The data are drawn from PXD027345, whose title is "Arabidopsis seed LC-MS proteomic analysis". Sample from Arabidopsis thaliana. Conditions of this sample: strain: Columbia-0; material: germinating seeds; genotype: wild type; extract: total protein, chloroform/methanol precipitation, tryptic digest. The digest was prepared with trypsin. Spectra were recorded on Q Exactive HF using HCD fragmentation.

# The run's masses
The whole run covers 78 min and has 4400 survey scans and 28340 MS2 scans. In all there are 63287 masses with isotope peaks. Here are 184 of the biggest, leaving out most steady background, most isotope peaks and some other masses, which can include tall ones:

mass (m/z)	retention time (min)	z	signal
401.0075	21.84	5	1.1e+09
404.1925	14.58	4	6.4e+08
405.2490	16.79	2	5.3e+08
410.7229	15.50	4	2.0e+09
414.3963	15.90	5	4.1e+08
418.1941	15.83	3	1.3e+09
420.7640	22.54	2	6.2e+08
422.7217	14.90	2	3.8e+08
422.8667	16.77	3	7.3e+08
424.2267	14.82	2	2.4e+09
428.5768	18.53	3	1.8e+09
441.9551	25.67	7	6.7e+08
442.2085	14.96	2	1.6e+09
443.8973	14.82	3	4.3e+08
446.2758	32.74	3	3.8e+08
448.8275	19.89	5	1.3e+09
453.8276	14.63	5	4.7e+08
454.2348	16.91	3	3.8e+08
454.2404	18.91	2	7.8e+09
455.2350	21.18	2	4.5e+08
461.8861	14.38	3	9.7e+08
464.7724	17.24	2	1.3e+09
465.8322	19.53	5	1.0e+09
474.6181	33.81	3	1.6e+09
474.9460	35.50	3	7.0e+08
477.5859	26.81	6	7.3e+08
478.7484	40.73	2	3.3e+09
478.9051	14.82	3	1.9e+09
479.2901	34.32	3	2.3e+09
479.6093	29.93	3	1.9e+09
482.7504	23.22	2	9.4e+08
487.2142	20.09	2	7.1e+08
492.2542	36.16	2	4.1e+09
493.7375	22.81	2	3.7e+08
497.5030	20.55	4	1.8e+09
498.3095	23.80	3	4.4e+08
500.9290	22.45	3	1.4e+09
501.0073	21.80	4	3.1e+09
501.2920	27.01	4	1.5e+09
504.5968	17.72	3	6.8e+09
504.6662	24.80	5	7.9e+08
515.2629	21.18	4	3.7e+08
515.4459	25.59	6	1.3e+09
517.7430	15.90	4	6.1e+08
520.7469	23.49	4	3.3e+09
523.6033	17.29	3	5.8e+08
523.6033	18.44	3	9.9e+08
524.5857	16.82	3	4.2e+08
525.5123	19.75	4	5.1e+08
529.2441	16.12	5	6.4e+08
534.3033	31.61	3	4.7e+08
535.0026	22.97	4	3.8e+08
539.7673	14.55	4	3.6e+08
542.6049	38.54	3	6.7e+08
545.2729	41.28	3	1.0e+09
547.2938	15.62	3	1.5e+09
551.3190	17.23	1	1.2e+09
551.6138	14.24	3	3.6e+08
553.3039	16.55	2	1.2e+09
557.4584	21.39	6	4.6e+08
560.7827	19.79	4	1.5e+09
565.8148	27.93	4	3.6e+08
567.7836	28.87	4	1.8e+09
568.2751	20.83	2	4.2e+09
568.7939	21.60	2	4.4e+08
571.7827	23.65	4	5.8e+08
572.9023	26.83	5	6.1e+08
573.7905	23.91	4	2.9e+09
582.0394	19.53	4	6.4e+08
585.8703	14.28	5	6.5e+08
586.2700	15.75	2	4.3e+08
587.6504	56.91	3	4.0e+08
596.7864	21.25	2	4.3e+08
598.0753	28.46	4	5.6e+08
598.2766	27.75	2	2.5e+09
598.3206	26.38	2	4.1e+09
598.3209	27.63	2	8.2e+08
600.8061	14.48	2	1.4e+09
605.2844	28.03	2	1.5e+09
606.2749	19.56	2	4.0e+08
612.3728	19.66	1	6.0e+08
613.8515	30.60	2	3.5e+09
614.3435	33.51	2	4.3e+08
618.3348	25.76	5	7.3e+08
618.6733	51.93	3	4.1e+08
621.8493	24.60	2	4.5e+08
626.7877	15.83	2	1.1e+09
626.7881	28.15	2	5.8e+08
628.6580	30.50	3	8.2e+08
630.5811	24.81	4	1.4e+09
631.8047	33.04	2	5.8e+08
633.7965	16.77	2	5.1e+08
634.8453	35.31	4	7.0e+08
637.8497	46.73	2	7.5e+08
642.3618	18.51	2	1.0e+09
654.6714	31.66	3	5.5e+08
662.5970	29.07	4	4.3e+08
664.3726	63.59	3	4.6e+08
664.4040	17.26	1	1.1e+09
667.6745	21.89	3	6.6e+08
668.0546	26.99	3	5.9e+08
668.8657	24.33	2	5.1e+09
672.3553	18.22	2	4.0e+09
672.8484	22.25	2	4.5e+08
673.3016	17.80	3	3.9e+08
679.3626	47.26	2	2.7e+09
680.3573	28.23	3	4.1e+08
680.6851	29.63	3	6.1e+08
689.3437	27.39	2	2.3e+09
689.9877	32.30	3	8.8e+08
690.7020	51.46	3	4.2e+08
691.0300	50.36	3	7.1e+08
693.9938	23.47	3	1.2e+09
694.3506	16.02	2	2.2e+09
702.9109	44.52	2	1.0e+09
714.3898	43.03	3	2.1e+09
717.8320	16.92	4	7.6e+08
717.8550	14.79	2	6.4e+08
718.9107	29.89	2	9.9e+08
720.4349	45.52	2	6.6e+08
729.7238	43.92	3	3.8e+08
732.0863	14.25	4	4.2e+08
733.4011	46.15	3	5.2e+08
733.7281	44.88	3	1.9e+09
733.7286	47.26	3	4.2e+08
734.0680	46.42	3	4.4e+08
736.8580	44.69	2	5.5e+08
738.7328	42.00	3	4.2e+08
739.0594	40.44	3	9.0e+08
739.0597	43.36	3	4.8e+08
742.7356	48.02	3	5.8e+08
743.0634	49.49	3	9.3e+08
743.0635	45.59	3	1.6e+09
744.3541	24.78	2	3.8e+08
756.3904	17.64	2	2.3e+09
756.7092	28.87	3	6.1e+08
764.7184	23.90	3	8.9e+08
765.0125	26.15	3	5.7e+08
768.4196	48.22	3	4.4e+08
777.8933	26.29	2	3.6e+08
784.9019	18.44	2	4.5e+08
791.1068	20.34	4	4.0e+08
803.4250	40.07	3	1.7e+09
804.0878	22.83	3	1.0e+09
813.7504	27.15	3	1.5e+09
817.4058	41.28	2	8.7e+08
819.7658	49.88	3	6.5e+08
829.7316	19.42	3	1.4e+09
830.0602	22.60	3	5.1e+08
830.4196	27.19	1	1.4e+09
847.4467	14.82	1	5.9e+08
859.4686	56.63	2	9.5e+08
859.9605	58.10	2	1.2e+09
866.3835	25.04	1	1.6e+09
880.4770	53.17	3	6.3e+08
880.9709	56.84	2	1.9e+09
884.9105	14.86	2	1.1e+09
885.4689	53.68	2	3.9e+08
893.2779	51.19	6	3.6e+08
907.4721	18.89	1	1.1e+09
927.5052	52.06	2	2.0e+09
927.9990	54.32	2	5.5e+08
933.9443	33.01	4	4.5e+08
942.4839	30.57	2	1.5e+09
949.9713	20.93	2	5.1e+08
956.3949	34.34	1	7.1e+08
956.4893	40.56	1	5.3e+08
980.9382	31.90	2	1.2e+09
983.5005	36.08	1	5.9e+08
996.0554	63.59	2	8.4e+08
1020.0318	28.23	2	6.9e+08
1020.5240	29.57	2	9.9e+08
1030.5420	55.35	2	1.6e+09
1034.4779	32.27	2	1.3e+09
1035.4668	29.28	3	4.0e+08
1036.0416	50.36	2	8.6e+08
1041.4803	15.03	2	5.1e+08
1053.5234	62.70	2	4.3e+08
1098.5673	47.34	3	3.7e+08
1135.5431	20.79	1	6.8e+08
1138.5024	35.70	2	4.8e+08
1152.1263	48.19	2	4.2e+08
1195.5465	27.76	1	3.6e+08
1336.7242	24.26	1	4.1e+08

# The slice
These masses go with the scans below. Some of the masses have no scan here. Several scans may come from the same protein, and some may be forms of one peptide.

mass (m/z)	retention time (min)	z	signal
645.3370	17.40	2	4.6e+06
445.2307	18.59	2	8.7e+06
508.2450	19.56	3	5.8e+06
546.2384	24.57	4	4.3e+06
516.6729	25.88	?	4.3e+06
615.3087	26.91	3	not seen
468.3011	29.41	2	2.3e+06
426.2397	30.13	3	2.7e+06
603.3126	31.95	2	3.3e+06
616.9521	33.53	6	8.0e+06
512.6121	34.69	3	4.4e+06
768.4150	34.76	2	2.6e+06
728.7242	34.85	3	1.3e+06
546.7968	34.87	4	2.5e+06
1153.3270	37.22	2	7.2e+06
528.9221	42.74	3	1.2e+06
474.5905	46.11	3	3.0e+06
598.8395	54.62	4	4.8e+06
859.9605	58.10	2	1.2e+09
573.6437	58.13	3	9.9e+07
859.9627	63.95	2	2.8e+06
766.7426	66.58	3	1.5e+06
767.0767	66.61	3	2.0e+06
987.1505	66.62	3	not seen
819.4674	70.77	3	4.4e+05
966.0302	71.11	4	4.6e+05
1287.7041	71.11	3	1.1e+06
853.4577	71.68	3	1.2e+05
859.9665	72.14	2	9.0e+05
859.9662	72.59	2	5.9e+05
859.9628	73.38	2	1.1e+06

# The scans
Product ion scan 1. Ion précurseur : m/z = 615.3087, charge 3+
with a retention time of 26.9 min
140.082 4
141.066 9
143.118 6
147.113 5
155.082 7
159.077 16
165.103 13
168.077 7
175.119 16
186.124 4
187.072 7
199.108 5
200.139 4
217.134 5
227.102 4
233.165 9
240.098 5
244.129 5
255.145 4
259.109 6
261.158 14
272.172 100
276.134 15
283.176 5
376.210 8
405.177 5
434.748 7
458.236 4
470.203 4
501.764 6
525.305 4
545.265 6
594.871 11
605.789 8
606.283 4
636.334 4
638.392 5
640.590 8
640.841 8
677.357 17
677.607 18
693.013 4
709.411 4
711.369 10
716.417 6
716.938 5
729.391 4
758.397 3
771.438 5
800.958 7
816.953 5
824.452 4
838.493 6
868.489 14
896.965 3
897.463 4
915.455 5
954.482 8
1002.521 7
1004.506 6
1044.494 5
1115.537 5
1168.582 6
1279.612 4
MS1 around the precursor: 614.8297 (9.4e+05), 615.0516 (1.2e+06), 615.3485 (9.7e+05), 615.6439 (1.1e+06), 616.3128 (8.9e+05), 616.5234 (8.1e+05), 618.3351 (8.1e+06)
Shortlist:
1. FQEPGKIEGEIASADPR	0.90
What each peak is:
272.172 y_2
175.119 y_1
276.134 b_2
259.109 b_2-NH3
545.265 y_5
283.176 PGK internal
915.455 y_9
405.177 b_3
1115.537 b_10
1044.494 y_10
255.145 y_2-NH3
525.305 PGKIE internal
458.236 y_4
729.391 y_7

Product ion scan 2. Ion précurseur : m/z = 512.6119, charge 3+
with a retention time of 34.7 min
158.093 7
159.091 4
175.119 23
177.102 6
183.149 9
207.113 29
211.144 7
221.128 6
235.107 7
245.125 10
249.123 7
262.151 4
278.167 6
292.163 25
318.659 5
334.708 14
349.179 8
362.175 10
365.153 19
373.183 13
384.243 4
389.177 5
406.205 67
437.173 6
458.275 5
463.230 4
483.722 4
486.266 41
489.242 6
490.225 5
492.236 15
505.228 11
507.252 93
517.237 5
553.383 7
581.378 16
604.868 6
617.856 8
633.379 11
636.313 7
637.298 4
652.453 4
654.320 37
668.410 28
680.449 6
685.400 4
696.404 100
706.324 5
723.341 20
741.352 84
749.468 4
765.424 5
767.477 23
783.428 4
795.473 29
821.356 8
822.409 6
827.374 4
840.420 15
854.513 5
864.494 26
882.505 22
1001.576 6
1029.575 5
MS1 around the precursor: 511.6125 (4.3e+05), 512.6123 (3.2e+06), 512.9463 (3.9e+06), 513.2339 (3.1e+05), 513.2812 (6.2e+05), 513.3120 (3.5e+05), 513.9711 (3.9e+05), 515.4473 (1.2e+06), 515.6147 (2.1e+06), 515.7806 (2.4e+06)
Shortlist:
1. DTRIPLVSFTGSSR	0.99
What each peak is:
696.404 b_6
507.252 y_5
741.352 y_7
406.205 y_4
486.266 b_4
654.320 y_6
207.113 SF-CO internal
795.473 b_7
668.410 a_6
864.494 b_8-H2O
292.163 b_5(2+)
175.119 y_1
767.477 a_7
882.505 b_8
723.341 y_7-H2O
840.420 y_8
373.183 b_3
245.125 y_2-NH3
362.175 y_7-H2O(2+)
183.149 IP-CO internal
349.179 y_3
235.107 SF internal
158.093 y_1-NH3
636.313 y_6-H2O
211.144 IP internal
249.123 FT internal
1001.576 a_9
489.242 y_5-H2O
822.409 y_8-H2O
221.128 FT-CO internal
318.659 y_6-H2O(2+)
854.513 a_8
458.275 a_4
389.177 y_4-NH3
490.225 y_5-NH3
1029.575 b_9
262.151 y_2
637.298 y_6-NH3

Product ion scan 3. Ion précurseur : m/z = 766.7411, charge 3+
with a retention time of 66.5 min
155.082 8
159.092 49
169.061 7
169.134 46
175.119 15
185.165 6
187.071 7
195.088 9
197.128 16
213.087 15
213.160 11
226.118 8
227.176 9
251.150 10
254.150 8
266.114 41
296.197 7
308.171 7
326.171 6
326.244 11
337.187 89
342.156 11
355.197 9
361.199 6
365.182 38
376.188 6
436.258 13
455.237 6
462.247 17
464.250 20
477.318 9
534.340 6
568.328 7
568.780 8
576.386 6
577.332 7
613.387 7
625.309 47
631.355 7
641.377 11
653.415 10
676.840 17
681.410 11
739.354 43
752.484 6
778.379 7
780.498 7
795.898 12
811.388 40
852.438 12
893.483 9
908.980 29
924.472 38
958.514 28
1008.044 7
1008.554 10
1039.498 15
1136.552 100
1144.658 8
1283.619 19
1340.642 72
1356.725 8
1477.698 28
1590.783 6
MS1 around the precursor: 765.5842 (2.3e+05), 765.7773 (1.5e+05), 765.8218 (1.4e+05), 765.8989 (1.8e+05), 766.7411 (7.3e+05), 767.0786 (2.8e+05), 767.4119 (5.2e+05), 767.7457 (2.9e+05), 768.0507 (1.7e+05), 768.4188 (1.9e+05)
Shortlist:
1. EGPVVLLLHGFPDLWYTWR	0.99
What each peak is:
1136.552 y_8
1340.642 y_10
159.092 imm W
625.309 y_4
169.134 PV-CO internal
739.354 y_11(2+)
266.114 b_3-H2O
811.388 y_5
365.182 b_4-H2O
924.472 y_6
908.980 y_14(2+)
1477.698 y_11
958.514 y_15(2+)
464.250 b_5-H2O
1283.619 y_9
462.247 y_3
197.128 PV internal
213.087 PD internal
175.119 y_1
1039.498 y_7
795.898 y_12(2+)
852.438 y_13(2+)
213.160 VL internal
326.244 VLL internal
342.156 HGF internal
1008.554 y_16(2+) M+1
251.150 LH internal
195.088 HG internal
477.318 LLLH internal
227.176 LL internal
568.780 y_8(2+)
254.150 GPV internal
1356.725 b_13-H2O
1144.658 b_11-H2O
155.082 GP internal
169.061 b_2-H2O
1008.044 y_16(2+)
187.071 b_2
577.332 b_6-H2O
296.197 PVV internal
308.171 LHG internal
455.237 LHGF internal
1590.783 y_12
185.165 VL-CO internal
361.199 y_2
326.171 PDL internal

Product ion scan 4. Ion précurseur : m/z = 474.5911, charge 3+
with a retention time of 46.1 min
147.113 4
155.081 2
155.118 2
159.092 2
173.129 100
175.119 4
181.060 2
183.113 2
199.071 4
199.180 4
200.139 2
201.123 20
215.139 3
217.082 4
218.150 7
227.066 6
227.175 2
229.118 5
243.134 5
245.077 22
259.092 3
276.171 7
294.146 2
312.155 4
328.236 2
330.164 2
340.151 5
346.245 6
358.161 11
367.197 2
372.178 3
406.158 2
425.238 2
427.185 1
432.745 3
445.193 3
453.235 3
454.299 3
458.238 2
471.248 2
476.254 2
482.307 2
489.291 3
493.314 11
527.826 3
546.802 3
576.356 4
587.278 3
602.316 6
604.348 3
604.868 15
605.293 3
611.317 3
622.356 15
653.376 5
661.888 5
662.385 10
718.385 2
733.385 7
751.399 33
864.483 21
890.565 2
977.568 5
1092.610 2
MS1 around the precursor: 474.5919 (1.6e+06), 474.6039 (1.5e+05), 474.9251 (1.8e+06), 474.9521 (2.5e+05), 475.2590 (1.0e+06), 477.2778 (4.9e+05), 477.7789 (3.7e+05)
Shortlist:
1. SIEDLLEEFKAK	0.99
What each peak is:
173.129 a_2
751.399 y_6
245.077 ED internal
864.483 y_7
201.123 b_2
622.356 y_5
358.161 IED internal
493.314 y_4
733.385 y_6-H2O
276.171 FK internal
218.150 y_2
227.066 ED-H2O internal
602.316 y_10-H2O(2+)
346.245 y_3
243.134 IE internal
977.568 y_8
340.151 IED-H2O internal
229.118 DL internal
147.113 y_1
199.180 LL-CO internal
217.082 ED-CO internal
312.155 b_3-H2O
259.092 EE internal
215.139 IE-CO internal
372.178 LEE internal
604.348 y_5-H2O
432.745 y_7(2+)
489.291 y_8(2+)
546.802 y_9(2+)
611.317 y_10(2+)
445.193 b_4
367.197 y_6-H2O(2+)
330.164 b_3
227.175 LL internal
406.158 EEF internal
471.248 IEDL internal
183.113 b_2-H2O
476.254 EFKA internal
200.139 y_2-H2O
328.236 y_3-H2O
427.185 b_4-H2O

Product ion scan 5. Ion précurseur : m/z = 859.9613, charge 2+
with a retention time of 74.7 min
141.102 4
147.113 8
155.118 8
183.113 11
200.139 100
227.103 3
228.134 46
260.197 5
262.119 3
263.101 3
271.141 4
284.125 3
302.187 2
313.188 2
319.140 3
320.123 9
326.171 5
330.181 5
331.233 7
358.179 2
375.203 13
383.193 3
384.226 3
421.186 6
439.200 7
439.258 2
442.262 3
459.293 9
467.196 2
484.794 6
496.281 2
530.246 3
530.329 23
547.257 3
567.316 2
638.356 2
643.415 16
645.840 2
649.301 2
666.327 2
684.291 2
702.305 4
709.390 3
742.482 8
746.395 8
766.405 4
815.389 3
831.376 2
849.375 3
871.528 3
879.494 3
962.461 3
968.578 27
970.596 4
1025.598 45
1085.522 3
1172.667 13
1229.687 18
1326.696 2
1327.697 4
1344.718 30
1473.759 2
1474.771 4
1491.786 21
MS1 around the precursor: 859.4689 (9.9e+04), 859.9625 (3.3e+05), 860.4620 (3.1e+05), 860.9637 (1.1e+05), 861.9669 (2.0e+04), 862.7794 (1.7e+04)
Shortlist: no confident match

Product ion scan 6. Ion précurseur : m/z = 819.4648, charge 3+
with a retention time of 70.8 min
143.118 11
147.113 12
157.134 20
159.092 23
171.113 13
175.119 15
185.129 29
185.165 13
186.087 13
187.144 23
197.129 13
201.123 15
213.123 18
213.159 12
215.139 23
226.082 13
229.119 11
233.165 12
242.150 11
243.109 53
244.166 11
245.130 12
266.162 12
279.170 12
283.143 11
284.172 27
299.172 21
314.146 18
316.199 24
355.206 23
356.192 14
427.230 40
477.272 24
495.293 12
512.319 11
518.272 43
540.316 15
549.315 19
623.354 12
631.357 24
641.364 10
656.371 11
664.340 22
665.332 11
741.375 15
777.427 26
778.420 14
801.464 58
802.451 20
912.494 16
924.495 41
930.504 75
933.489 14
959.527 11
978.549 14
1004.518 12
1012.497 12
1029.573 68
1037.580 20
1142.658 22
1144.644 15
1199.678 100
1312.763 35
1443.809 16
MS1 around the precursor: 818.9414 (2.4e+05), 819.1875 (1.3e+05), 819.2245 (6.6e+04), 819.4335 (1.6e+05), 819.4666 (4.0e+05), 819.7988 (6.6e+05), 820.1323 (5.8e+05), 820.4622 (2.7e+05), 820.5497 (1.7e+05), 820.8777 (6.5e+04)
Shortlist:
1. LANQITIASTMLGLVEGLIYAHK	0.99
What each peak is:
1199.678 y_11
930.504 y_8
1029.573 y_9
801.464 y_7
243.109 NQ internal
518.272 y_4
427.230 b_4
1312.763 y_12
185.129 b_2
284.172 y_2
631.357 y_5
215.139 IT internal
187.144 IT-CO internal
355.206 y_3
1142.658 y_10
299.172 b_3
157.134 a_2
314.146 ANQ internal
1443.809 y_13
912.494 y_8-H2O
201.123 VE-CO internal
540.316 b_5
356.192 NQI internal
186.087 AN internal
171.113 LG internal
185.165 LV-CO internal
197.129 IT-H2O internal
213.159 LV internal
623.354 b_6-H2O
245.130 ML internal
147.113 y_1
266.162 y_2-H2O
512.319 a_5
242.150 QI internal
229.119 VE internal
143.118 LG-CO internal
641.364 b_6

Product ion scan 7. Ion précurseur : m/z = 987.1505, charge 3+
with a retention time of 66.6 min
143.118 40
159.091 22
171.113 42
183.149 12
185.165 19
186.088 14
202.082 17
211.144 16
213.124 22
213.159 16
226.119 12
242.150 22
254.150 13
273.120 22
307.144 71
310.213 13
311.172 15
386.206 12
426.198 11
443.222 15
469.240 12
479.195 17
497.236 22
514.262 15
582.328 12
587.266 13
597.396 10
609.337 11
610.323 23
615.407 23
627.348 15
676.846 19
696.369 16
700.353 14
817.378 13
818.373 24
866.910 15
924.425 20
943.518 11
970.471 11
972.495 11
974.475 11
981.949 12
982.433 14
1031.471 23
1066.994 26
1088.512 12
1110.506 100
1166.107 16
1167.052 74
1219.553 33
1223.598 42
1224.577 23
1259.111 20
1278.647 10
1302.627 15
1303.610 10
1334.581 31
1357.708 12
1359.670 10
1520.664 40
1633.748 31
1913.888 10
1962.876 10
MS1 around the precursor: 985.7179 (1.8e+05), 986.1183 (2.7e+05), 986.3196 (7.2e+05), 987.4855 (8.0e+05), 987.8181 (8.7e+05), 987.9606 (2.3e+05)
Shortlist:
1. GLANSALISAVDDVLWDMNRPLEGDC[Carbamidomethyl]K	0.99
What each peak is:
1110.506 y_19(2+)
1167.052 y_20(2+)
307.144 y_2
1223.598 y_21(2+)
171.113 b_2
143.118 a_2
1520.664 y_12
1219.553 y_10
1334.581 y_11
1633.748 y_13
1066.994 y_18(2+)
818.373 y_7
610.323 b_7-NH3
1031.471 y_17(2+)
159.091 imm W
497.236 b_6-NH3
242.150 b_3
273.120 ANS internal
924.425 y_15(2+)
1259.111 y_22(2+)
185.165 VL-CO internal
479.195 y_4
202.082 NS internal
213.159 VL internal
211.144 PL internal
514.262 b_6
443.222 b_5
1302.627 y_23(2+)
627.348 b_7
866.910 y_14(2+)
186.088 AN internal
817.378 y_13(2+)
981.949 y_16(2+)
386.206 LANS internal
1088.512 y_9
183.149 PL-CO internal
974.475 y_8
609.337 b_7-H2O
426.198 b_5-NH3
1962.876 y_16

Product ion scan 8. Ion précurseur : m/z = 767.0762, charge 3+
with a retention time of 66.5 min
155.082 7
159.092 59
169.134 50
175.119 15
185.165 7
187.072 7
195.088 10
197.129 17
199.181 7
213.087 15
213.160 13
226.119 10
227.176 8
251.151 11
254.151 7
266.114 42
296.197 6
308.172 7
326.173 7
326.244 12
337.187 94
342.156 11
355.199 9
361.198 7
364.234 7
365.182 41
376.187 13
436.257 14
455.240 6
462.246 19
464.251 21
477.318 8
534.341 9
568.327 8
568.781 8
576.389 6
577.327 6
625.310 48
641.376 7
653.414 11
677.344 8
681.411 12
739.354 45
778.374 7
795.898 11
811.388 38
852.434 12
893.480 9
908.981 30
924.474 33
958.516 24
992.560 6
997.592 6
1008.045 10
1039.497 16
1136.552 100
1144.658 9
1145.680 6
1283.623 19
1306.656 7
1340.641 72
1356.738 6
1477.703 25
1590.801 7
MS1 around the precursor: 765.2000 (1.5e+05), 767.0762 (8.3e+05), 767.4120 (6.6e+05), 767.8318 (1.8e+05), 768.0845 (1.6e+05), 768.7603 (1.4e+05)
Shortlist:
1. EGPVVLLLHGFPDLWYTWR picked at isotope +1	0.99
What each peak is:
1136.552 y_8
1340.641 y_10
159.092 imm W
169.134 PV-CO internal
625.310 y_4
739.354 y_11(2+)
266.114 b_3-H2O
365.182 b_4-H2O
811.388 y_5
924.474 y_6
908.981 y_14(2+)
1477.703 y_11
958.516 y_15(2+)
464.251 b_5-H2O
1283.623 y_9
462.246 y_3
197.129 PV internal
1039.497 y_7
175.119 y_1
213.087 PD internal
213.160 VL internal
852.434 y_13(2+)
326.244 VLL internal
342.156 HGF internal
795.898 y_12(2+)
251.151 LH internal
1008.045 y_16(2+)
195.088 HG internal
1144.658 b_11-H2O
227.176 LL internal
568.781 y_8(2+)
477.318 LLLH internal
155.082 GP internal
254.151 GPV internal
361.198 y_2
326.173 PDL internal
199.181 LL-CO internal
308.172 LHG internal
187.072 b_2
364.234 LLH internal
185.165 VL-CO internal
455.240 LHGF internal
296.197 PVV internal
1356.738 b_13-H2O
997.592 b_10-H2O

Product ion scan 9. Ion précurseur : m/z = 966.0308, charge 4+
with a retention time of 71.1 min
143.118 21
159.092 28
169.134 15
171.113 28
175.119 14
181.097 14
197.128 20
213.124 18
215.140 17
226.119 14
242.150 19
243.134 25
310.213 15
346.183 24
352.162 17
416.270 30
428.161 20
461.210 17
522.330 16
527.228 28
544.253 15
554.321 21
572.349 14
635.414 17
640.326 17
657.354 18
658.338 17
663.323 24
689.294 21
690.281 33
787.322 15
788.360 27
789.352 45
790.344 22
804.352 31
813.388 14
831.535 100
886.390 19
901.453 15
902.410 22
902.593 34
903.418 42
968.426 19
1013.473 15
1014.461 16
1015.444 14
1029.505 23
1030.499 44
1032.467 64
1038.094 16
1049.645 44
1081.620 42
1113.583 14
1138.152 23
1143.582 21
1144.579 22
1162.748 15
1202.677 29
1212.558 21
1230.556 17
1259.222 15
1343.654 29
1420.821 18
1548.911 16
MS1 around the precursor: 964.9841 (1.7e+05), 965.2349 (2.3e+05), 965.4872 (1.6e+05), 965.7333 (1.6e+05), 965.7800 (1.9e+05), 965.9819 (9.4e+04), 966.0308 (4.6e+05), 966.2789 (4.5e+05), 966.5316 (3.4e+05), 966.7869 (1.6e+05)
Shortlist:
1. AVEGEGNFVEPTIIEISADAAVVKEELFAPVLYVLK picked at isotope +1	0.90
What each peak is:
831.535 y_7
1032.467 b_10
1049.645 y_9
903.418 b_9
1081.620 y_20(2+)
804.352 b_8
416.270 y_7(2+)
1343.654 b_13
1202.677 y_22(2+)
171.113 b_2
243.134 IE internal
1138.152 y_21(2+)
143.118 a_2
554.321 PTIIE internal
1212.558 b_12-H2O
197.128 PV internal
886.390 b_9-NH3
242.150 AAV internal
1420.821 y_12
1230.556 b_12
215.140 TI internal
635.414 y_5
522.330 y_4
1038.094 y_19(2+)
1548.911 y_13
1014.461 b_10-H2O
1259.222 y_23(2+)
310.213 PVL internal
787.322 b_8-NH3
169.134 PV-CO internal
572.349 PVLYV internal
1015.444 b_10-NH3

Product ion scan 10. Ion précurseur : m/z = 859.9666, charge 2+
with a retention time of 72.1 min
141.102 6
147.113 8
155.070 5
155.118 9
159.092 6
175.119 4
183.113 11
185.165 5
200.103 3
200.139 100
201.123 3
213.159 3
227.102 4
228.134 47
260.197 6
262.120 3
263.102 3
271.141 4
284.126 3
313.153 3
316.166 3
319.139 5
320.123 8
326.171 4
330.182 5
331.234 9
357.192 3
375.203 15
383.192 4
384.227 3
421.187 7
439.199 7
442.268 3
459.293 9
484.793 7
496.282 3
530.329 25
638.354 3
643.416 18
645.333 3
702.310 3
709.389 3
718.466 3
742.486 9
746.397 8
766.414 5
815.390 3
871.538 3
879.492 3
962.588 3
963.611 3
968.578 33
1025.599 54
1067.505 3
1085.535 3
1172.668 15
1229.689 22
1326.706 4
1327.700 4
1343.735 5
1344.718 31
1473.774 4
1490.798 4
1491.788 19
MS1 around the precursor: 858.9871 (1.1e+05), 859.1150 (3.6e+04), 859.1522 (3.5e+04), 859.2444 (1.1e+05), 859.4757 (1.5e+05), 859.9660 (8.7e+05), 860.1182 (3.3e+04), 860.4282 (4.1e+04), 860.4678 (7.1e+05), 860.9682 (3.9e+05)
Shortlist:
1. NIFNGFGPEVIAQALK picked at isotope +1	0.90
What each peak is:
200.139 a_2
1025.599 y_10
228.134 b_2
968.578 y_9
530.329 y_5
1229.689 y_12
643.416 y_6
375.203 b_3
1172.668 y_11
742.486 y_7
459.293 y_4
331.234 y_3
147.113 y_1
484.793 y_9(2+)
260.197 y_2
1343.735 y_13
185.165 VI-CO internal
319.139 FNG internal
326.171 PEV internal
1490.798 y_14
271.141 AQA internal
1473.774 y_14-NH3
1327.700 y_13-NH3 M+1
383.192 GPEV internal
227.102 PE internal
1326.706 y_13-NH3
213.159 VI internal
262.120 FN internal
384.227 IAQA internal
284.126 GPE internal
638.354 PEVIAQ internal
442.268 y_4-NH3
357.192 b_3-H2O
200.103 AQ internal

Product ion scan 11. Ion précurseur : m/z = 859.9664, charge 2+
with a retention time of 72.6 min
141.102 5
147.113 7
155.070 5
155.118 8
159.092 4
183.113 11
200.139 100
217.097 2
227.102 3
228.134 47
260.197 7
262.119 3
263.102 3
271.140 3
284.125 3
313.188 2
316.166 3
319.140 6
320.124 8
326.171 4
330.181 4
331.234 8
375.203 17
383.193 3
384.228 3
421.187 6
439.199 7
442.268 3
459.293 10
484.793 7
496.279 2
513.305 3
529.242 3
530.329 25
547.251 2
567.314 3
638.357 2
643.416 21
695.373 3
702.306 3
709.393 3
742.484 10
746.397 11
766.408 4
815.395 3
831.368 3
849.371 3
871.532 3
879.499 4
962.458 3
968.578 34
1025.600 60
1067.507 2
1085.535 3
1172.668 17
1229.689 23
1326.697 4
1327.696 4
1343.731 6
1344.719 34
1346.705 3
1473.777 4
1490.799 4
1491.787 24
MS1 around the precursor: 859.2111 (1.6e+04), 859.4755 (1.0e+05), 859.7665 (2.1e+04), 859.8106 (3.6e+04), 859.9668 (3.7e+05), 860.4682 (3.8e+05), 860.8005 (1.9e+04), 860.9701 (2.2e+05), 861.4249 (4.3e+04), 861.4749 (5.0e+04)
Shortlist:
1. NIFNGFGPEVIAQALK picked at isotope +1	0.90
What each peak is:
200.139 a_2
1025.600 y_10
228.134 b_2
968.578 y_9
530.329 y_5
1229.689 y_12
643.416 y_6
1172.668 y_11
375.203 b_3
459.293 y_4
742.484 y_7
331.234 y_3
147.113 y_1
484.793 y_9(2+)
260.197 y_2
1343.731 y_13
319.140 FNG internal
326.171 PEV internal
1490.799 y_14
1473.777 y_14-NH3
1327.696 y_13-NH3 M+1
1326.697 y_13-NH3
262.119 FN internal
271.140 AQA internal
227.102 PE internal
383.193 GPEV internal
284.125 GPE internal
871.532 y_8
442.268 y_4-NH3
513.305 y_10(2+)
529.242 b_5-NH3
313.188 IAQ internal

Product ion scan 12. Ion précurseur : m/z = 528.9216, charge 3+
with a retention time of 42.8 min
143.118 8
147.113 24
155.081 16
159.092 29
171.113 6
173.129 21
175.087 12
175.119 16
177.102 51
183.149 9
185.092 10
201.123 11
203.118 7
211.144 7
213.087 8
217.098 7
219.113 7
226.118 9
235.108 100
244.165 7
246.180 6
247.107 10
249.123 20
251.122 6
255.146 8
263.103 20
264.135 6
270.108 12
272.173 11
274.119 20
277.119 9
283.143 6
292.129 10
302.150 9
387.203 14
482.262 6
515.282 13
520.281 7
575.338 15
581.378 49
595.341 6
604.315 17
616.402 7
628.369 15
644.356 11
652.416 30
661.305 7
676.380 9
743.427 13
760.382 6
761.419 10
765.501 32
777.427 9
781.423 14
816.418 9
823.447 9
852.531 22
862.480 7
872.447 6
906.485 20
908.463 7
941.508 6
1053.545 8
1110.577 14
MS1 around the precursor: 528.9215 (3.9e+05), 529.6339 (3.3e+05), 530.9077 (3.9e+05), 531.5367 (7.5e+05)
Shortlist:
1. DFDPGFYVNHFVK	0.99
What each peak is:
235.108 a_2
147.113 y_1
906.485 y_7
263.103 b_2
604.315 y_10(2+)
1110.577 y_9
743.427 y_6
270.108 DPG internal
644.356 y_5
302.150 PGF internal
1053.545 y_8
246.180 y_2

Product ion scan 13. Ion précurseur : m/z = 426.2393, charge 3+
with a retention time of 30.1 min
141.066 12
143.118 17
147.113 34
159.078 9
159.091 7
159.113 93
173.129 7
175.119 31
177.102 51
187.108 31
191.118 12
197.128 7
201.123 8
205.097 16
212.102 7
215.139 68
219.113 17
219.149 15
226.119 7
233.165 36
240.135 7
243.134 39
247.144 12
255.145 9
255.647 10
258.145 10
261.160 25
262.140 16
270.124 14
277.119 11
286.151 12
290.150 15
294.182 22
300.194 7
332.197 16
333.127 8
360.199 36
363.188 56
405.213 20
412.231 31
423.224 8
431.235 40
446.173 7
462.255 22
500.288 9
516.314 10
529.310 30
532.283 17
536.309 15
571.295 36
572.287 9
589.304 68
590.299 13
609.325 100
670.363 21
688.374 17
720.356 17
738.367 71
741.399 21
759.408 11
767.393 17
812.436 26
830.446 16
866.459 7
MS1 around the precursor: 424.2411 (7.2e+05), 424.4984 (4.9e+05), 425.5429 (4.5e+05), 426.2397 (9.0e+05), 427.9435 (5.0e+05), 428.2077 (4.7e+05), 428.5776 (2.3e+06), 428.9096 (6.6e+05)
Shortlist:
1. SVLFAAVGTAGQR	0.99
What each peak is:
159.113 a_2
589.304 y_6
431.235 y_4
571.295 y_6-H2O
360.199 y_3
187.108 b_2
175.119 y_1
812.436 y_9-H2O
741.399 y_8-H2O
670.363 y_7-H2O
688.374 y_7
532.283 y_5
332.197 LFA internal
830.446 y_9
290.150 FAA internal
286.151 y_2-NH3
759.408 y_8
258.145 VGT internal
500.288 b_5-H2O
240.135 VGT-H2O internal
300.194 b_3

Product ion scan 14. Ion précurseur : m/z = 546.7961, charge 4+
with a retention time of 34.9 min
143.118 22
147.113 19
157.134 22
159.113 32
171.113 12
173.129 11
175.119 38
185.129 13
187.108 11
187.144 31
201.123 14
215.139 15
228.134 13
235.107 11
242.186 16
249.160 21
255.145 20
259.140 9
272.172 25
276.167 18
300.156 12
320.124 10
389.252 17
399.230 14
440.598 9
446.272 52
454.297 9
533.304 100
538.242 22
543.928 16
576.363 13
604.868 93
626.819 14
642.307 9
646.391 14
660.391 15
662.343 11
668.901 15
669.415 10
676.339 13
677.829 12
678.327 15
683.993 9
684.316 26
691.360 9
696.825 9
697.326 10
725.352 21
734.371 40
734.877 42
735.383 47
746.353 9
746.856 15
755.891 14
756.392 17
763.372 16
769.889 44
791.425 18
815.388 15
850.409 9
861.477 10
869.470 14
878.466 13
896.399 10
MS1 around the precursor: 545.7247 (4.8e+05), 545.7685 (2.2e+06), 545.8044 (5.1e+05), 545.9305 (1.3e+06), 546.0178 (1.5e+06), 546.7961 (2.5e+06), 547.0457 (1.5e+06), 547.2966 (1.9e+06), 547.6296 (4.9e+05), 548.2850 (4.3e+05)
Shortlist:
1. LADFGVLHRNEASGALSGLTR	0.99
What each peak is:
533.304 y_5
446.272 y_4
735.383 y_14(2+) M+1
769.889 b_15(2+)
734.877 y_14(2+)
734.371 b_14(2+)
175.119 y_1
157.134 a_2
791.425 y_15(2+)
276.167 y_2
389.252 y_3
869.470 y_17(2+)
626.819 b_11(2+)
646.391 y_6
185.129 b_2
300.156 b_3
662.343 b_12(2+)
861.477 y_9
320.124 DFG internal
259.140 y_2-NH3

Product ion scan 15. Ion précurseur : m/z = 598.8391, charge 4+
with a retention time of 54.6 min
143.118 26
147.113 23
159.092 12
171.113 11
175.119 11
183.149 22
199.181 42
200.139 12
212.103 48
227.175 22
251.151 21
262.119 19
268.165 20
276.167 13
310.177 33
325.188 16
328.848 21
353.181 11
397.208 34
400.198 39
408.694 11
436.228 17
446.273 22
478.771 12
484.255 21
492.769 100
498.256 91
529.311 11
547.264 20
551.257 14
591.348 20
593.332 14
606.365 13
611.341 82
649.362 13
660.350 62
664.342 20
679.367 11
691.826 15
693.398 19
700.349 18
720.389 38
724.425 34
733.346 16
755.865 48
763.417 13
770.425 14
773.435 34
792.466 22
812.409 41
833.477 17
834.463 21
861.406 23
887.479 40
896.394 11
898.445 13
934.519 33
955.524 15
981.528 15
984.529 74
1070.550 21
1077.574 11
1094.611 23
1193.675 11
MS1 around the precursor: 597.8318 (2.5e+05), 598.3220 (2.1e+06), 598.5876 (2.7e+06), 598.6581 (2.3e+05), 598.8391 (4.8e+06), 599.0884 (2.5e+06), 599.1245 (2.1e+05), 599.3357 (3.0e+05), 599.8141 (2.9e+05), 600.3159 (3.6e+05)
Shortlist:
1. LLLHESVYDKVLEQLLTSYK picked at isotope +1	0.99
What each peak is:
498.256 y_4
611.341 y_5
199.181 a_2
724.425 y_6
397.208 y_3
310.177 y_2
147.113 y_1
1094.611 y_9
792.466 b_7
227.175 b_2
1070.550 b_9
693.398 b_6
955.524 b_8
981.528 y_8
770.425 b_13(2+)
593.332 y_5-H2O
649.362 b_11(2+)
606.365 b_5
1193.675 y_10
1077.574 y_9-NH3

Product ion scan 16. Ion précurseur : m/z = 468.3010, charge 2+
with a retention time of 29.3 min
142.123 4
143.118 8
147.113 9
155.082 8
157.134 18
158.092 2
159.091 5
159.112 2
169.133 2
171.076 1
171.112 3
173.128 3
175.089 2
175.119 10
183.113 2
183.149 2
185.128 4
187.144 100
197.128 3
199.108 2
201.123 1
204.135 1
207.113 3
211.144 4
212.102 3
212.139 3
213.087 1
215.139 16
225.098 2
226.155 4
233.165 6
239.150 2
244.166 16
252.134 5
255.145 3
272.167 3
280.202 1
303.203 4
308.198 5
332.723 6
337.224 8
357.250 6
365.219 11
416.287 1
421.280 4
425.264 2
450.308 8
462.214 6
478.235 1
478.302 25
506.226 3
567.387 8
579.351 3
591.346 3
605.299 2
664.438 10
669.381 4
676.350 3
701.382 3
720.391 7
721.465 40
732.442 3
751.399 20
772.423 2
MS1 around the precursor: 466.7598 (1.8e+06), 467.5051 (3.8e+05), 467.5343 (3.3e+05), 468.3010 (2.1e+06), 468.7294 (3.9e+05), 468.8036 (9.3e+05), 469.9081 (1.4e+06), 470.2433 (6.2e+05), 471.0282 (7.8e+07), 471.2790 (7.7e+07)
Shortlist:
1. TLGPPILPK	0.99
What each peak is:
187.144 a_2
721.465 y_7
215.139 b_2
244.166 y_2
365.219 LGPP internal
664.438 y_6
147.113 y_1
143.118 LG-CO internal
567.387 y_5
155.082 GP internal
357.250 y_3
332.723 y_6(2+)
252.134 GPP internal
308.198 PPI internal
421.280 PPIL internal
211.144 PI internal
226.155 y_2-H2O
171.112 LG internal
579.351 b_6
197.128 b_2-H2O
183.149 PI-CO internal

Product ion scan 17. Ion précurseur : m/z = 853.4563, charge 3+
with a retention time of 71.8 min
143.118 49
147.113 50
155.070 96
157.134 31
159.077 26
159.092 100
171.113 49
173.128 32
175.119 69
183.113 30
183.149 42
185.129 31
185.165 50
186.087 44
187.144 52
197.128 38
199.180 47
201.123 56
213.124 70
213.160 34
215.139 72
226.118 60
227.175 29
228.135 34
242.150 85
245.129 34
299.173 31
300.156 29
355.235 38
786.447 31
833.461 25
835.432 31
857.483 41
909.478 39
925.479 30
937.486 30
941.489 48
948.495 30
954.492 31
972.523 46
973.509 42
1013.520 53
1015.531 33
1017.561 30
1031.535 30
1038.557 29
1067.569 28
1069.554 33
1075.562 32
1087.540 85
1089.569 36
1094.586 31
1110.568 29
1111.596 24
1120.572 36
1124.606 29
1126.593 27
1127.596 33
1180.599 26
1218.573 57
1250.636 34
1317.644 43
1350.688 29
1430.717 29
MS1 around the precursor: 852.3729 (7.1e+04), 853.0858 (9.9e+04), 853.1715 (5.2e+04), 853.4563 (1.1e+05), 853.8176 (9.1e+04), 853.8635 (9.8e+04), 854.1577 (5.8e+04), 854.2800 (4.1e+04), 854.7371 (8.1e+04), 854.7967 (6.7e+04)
Shortlist:
1. TLLELSGNNAIIVMDDADIQLAAR picked at isotope +2	0.85
What each peak is:
1087.540 y_10
215.139 b_2
175.119 y_1
1218.573 y_11
1013.520 b_10
187.144 a_2
941.489 y_18-H2O(2+)
972.523 y_9
1317.644 y_12
857.483 y_8
355.235 IQL internal
197.128 b_2-H2O
1127.596 b_11 M+1
786.447 y_7
954.492 y_9-H2O
299.173 NAI internal
925.479 b_9-NH3
300.156 ADI internal
1430.717 y_13
1126.593 b_11

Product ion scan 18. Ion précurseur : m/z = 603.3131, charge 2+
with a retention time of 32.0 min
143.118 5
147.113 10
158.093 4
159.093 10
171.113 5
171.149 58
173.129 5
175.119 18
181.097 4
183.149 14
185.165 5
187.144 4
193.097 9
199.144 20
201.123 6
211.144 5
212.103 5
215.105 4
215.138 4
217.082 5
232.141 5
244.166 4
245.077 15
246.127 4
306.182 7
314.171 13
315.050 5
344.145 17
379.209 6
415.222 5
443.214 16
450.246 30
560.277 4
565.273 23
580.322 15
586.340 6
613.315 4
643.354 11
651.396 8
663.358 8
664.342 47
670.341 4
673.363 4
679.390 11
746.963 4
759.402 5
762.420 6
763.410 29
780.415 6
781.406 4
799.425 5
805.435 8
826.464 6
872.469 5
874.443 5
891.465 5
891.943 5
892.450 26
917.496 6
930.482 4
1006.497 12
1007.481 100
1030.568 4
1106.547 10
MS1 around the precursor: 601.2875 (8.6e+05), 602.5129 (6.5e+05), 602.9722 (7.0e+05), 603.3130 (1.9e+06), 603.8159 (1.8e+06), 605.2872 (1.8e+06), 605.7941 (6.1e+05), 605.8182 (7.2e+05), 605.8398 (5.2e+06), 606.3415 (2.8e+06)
Shortlist: not identified

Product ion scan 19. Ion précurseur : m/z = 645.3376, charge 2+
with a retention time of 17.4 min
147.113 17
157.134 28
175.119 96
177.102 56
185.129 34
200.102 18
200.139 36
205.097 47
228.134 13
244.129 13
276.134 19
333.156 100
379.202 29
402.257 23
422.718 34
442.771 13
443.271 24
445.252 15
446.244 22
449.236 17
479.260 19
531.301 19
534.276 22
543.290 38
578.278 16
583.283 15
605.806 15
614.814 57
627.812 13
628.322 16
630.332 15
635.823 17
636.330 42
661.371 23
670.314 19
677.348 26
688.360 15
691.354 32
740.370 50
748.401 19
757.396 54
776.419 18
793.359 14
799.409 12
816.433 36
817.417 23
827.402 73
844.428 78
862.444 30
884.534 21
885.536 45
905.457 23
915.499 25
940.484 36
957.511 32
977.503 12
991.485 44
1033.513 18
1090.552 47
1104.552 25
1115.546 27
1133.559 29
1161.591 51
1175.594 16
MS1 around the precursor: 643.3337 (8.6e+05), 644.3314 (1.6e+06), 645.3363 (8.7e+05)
Shortlist:
1. VGSMVQQTVNAR	0.99
What each peak is:
175.119 y_1
636.330 parent-H2O(2+)
543.290 y_5-NH3
816.433 y_7
1133.559 y_10
1115.546 b_11
915.499 y_8
688.360 y_6
244.129 b_3
799.409 y_7-NH3
Probably mixed in: KAVENSPFLER [z=2] - b_2 200.139, y_6 748.401, y_7 862.444, y_8 991.485, y_9 1090.552, y_10 1161.591

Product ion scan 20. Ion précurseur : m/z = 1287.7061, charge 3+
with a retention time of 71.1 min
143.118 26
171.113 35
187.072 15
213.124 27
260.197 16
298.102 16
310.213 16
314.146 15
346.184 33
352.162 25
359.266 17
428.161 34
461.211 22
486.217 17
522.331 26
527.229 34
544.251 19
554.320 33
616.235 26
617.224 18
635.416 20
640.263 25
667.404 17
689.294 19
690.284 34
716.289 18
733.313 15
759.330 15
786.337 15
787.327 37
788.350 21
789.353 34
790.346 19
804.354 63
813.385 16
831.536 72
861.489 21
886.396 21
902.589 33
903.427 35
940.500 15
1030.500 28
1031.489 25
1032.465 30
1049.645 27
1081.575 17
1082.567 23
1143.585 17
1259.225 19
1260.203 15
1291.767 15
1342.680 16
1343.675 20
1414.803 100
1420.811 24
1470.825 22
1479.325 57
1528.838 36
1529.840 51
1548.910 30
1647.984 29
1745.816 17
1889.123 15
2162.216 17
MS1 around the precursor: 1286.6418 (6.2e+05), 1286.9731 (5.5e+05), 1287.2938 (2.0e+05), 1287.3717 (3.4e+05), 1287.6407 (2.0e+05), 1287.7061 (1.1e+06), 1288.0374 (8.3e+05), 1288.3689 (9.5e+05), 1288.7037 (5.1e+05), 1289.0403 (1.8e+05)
Shortlist:
1. AVEGEGNFVEPTIIEISADAAVVKEELFAPVLYVLK picked at isotope +1	0.99
What each peak is:
1414.803 y_26(2+)
831.536 y_7
804.354 b_8
1479.325 y_27(2+)
787.327 b_8-NH3
171.113 b_2
903.427 b_9
554.320 PTIIE internal
1548.910 y_13
1032.465 b_10
1647.984 y_14
1049.645 y_9
143.118 a_2
522.331 y_4
640.263 b_7-NH3
1420.811 y_12
1470.825 y_27-NH3(2+)
886.396 b_9-NH3
635.416 y_5
1259.225 y_23(2+)
667.404 PTIIEI internal
2162.216 y_20
359.266 y_3
486.217 b_5
310.213 PVL internal
260.197 y_2
786.337 b_8-H2O
187.072 EG internal
1291.767 y_11
1889.123 y_17

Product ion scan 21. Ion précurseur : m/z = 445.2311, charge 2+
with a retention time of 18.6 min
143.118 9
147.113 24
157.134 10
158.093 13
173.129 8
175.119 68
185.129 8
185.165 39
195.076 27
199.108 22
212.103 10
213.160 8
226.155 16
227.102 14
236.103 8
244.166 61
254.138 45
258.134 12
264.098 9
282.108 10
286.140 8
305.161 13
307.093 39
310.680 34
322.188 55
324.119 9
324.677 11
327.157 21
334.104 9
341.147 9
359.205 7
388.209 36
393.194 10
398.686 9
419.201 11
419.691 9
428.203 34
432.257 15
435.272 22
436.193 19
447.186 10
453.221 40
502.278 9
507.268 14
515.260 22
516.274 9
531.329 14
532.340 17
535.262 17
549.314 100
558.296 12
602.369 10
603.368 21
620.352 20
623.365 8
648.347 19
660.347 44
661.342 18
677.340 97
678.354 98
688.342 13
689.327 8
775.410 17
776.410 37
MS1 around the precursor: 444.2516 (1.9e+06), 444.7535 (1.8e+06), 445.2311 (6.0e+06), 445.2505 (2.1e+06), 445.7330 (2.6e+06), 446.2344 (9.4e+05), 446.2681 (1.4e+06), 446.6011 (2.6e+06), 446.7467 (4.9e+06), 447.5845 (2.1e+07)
Shortlist:
1. NPENIFR	0.99
What each peak is:
549.314 y_4
678.354 y_5
175.119 y_1
322.188 y_2
660.347 y_5-H2O
388.209 y_6(2+)
195.076 b_2-NH3
435.272 y_3
775.410 y_6
158.093 y_1-NH3
305.161 y_2-NH3
212.103 b_2
341.147 b_3
324.119 b_3-NH3

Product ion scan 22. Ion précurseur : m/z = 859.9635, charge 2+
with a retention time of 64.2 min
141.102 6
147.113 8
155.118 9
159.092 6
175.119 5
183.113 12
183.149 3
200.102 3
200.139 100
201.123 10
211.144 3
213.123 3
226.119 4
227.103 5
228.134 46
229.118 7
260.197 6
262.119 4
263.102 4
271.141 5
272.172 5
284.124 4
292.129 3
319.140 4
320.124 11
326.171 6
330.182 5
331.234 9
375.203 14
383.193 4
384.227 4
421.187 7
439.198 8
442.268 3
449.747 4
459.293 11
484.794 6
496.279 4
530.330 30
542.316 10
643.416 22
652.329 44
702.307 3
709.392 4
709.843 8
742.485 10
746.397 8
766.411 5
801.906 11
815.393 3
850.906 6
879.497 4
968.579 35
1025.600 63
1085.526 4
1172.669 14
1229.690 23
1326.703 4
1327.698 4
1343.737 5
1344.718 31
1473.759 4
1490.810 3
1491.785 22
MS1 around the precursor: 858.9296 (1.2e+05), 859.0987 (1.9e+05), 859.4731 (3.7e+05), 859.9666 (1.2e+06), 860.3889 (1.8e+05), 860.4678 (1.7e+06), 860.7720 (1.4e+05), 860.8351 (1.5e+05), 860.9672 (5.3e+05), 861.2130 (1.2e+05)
Shortlist:
1. NIFNGFGPEVIAQALK picked at isotope +1	0.90
What each peak is:
200.139 a_2
1025.600 y_10
228.134 b_2
968.579 y_9
530.330 y_5
1229.690 y_12
643.416 y_6
1172.669 y_11
375.203 b_3
459.293 y_4
201.123 EV-CO internal
742.485 y_7
331.234 y_3
147.113 y_1
229.118 EV internal
484.794 y_9(2+)
260.197 y_2
326.171 PEV internal
227.103 PE internal
271.141 AQA internal
1343.737 y_13
319.140 FNG internal
1327.698 y_13-NH3 M+1
284.124 GPE internal
383.193 GPEV internal
384.227 IAQA internal
1326.703 y_13-NH3
262.119 FN internal
200.102 AQ internal
442.268 y_4-NH3
1490.810 y_14

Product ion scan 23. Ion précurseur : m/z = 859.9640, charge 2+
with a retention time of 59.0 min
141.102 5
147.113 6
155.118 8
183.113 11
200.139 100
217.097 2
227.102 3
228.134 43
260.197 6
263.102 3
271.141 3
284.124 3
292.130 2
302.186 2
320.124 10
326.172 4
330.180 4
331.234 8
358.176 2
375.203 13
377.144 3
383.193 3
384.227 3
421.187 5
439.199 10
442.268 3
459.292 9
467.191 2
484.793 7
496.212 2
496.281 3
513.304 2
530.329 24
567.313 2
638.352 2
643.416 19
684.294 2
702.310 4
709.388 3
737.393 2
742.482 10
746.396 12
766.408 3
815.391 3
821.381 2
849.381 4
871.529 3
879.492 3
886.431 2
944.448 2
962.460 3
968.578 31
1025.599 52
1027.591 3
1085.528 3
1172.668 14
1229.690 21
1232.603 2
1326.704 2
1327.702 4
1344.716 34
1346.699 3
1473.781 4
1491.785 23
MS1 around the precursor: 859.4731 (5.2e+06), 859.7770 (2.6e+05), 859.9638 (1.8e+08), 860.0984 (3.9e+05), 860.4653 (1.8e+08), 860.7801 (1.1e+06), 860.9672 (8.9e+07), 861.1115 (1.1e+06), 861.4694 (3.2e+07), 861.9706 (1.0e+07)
Shortlist:
1. NIFNGFGPEVIAQALK picked at isotope +1	0.90
What each peak is:
200.139 a_2
1025.599 y_10
228.134 b_2
968.578 y_9
530.329 y_5
1229.690 y_12
643.416 y_6
1172.668 y_11
375.203 b_3
742.482 y_7
459.292 y_4
331.234 y_3
484.793 y_9(2+)
147.113 y_1
260.197 y_2
326.172 PEV internal
1327.702 y_13-NH3 M+1
1473.781 y_14-NH3
383.193 GPEV internal
442.268 y_4-NH3
284.124 GPE internal
871.529 y_8
271.141 AQA internal
384.227 IAQA internal
227.102 PE internal
1326.704 y_13-NH3
737.393 y_14-NH3(2+)
638.352 PEVIAQ internal
358.176 b_3-NH3
513.304 y_10(2+)

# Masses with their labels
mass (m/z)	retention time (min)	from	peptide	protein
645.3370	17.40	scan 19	VGSMVQQTVNAR	ALDH7B4
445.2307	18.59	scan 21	NPENIFR	ALDH7B4
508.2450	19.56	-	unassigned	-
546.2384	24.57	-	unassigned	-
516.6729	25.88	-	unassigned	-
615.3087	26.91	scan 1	FQEPGKIEGEIASADPR	hypothetical protein (A0A7G2EIM8)
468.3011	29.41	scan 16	TLGPPILPK	hypothetical protein (A0A7G2EIM8)
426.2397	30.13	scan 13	SVLFAAVGTAGQR	ALDH7B4
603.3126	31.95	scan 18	unassigned	-
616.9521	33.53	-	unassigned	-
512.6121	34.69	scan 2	DTRIPLVSFTGSSR	ALDH7B4
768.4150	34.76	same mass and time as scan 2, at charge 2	DTRIPLVSFTGSSR	ALDH7B4
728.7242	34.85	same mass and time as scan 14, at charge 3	LADFGVLHRNEASGALSGLTR	THRRS
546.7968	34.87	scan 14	LADFGVLHRNEASGALSGLTR	THRRS
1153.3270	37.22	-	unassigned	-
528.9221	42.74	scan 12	DFDPGFYVNHFVK	At4g29120
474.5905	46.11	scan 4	SIEDLLEEFKAK	THRRS
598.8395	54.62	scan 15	LLLHESVYDKVLEQLLTSYK picked at isotope +1	ALDH7B4
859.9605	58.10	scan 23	NIFNGFGPEVIAQALK picked at isotope +1	CRA1
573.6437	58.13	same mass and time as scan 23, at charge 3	NIFNGFGPEVIAQALK picked at isotope +1	CRA1
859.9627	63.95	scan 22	NIFNGFGPEVIAQALK picked at isotope +1	CRA1
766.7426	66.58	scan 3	EGPVVLLLHGFPDLWYTWR	hypothetical protein (A0A7G2EIM8)
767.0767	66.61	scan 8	EGPVVLLLHGFPDLWYTWR picked at isotope +1	hypothetical protein (A0A7G2EIM8)
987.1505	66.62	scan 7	GLANSALISAVDDVLWDMNRPLEGDC[Carbamidomethyl]K	THRRS
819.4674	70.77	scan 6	LANQITIASTMLGLVEGLIYAHK	At4g29120
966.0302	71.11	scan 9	AVEGEGNFVEPTIIEISADAAVVKEELFAPVLYVLK picked at isotope +1	ALDH7B4
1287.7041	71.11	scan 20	AVEGEGNFVEPTIIEISADAAVVKEELFAPVLYVLK picked at isotope +1	ALDH7B4
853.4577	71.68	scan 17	TLLELSGNNAIIVMDDADIQLAAR picked at isotope +2	ALDH7B4
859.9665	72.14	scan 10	NIFNGFGPEVIAQALK picked at isotope +1	CRA1
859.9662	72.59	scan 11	NIFNGFGPEVIAQALK picked at isotope +1	CRA1
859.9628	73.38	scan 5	unassigned	-

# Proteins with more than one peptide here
- Scans 1, 3, 8 and 16: 3 peptides of hypothetical protein (AT9943_LOCUS10199, A0A7G2EIM8). These scans cover residues 607-625, 740-756 and 767-775 of its 913 residues.
- Scans 2, 9, 13, 15, 17, 19, 20 and 21: 7 peptides of Aldehyde dehydrogenase family 7 member B4 (ALDH7B4, Q9SYG7). These scans cover residues 234-259, 263-299, 306-325, 371-406 and 432-438 of its 508 residues.
- Scans 4, 7 and 14: 3 peptides of Threonine--tRNA ligase, mitochondrial 1 (THRRS, O04630). These scans cover residues 104-130, 428-448 and 693-704 of its 709 residues.
- Scans 6 and 12: 2 peptides of Probable 3-hydroxyisobutyrate dehydrogenase-like 1, mitochondrial (At4g29120, Q9SZE1). These scans cover residues 208-230 and 263-275 of its 334 residues.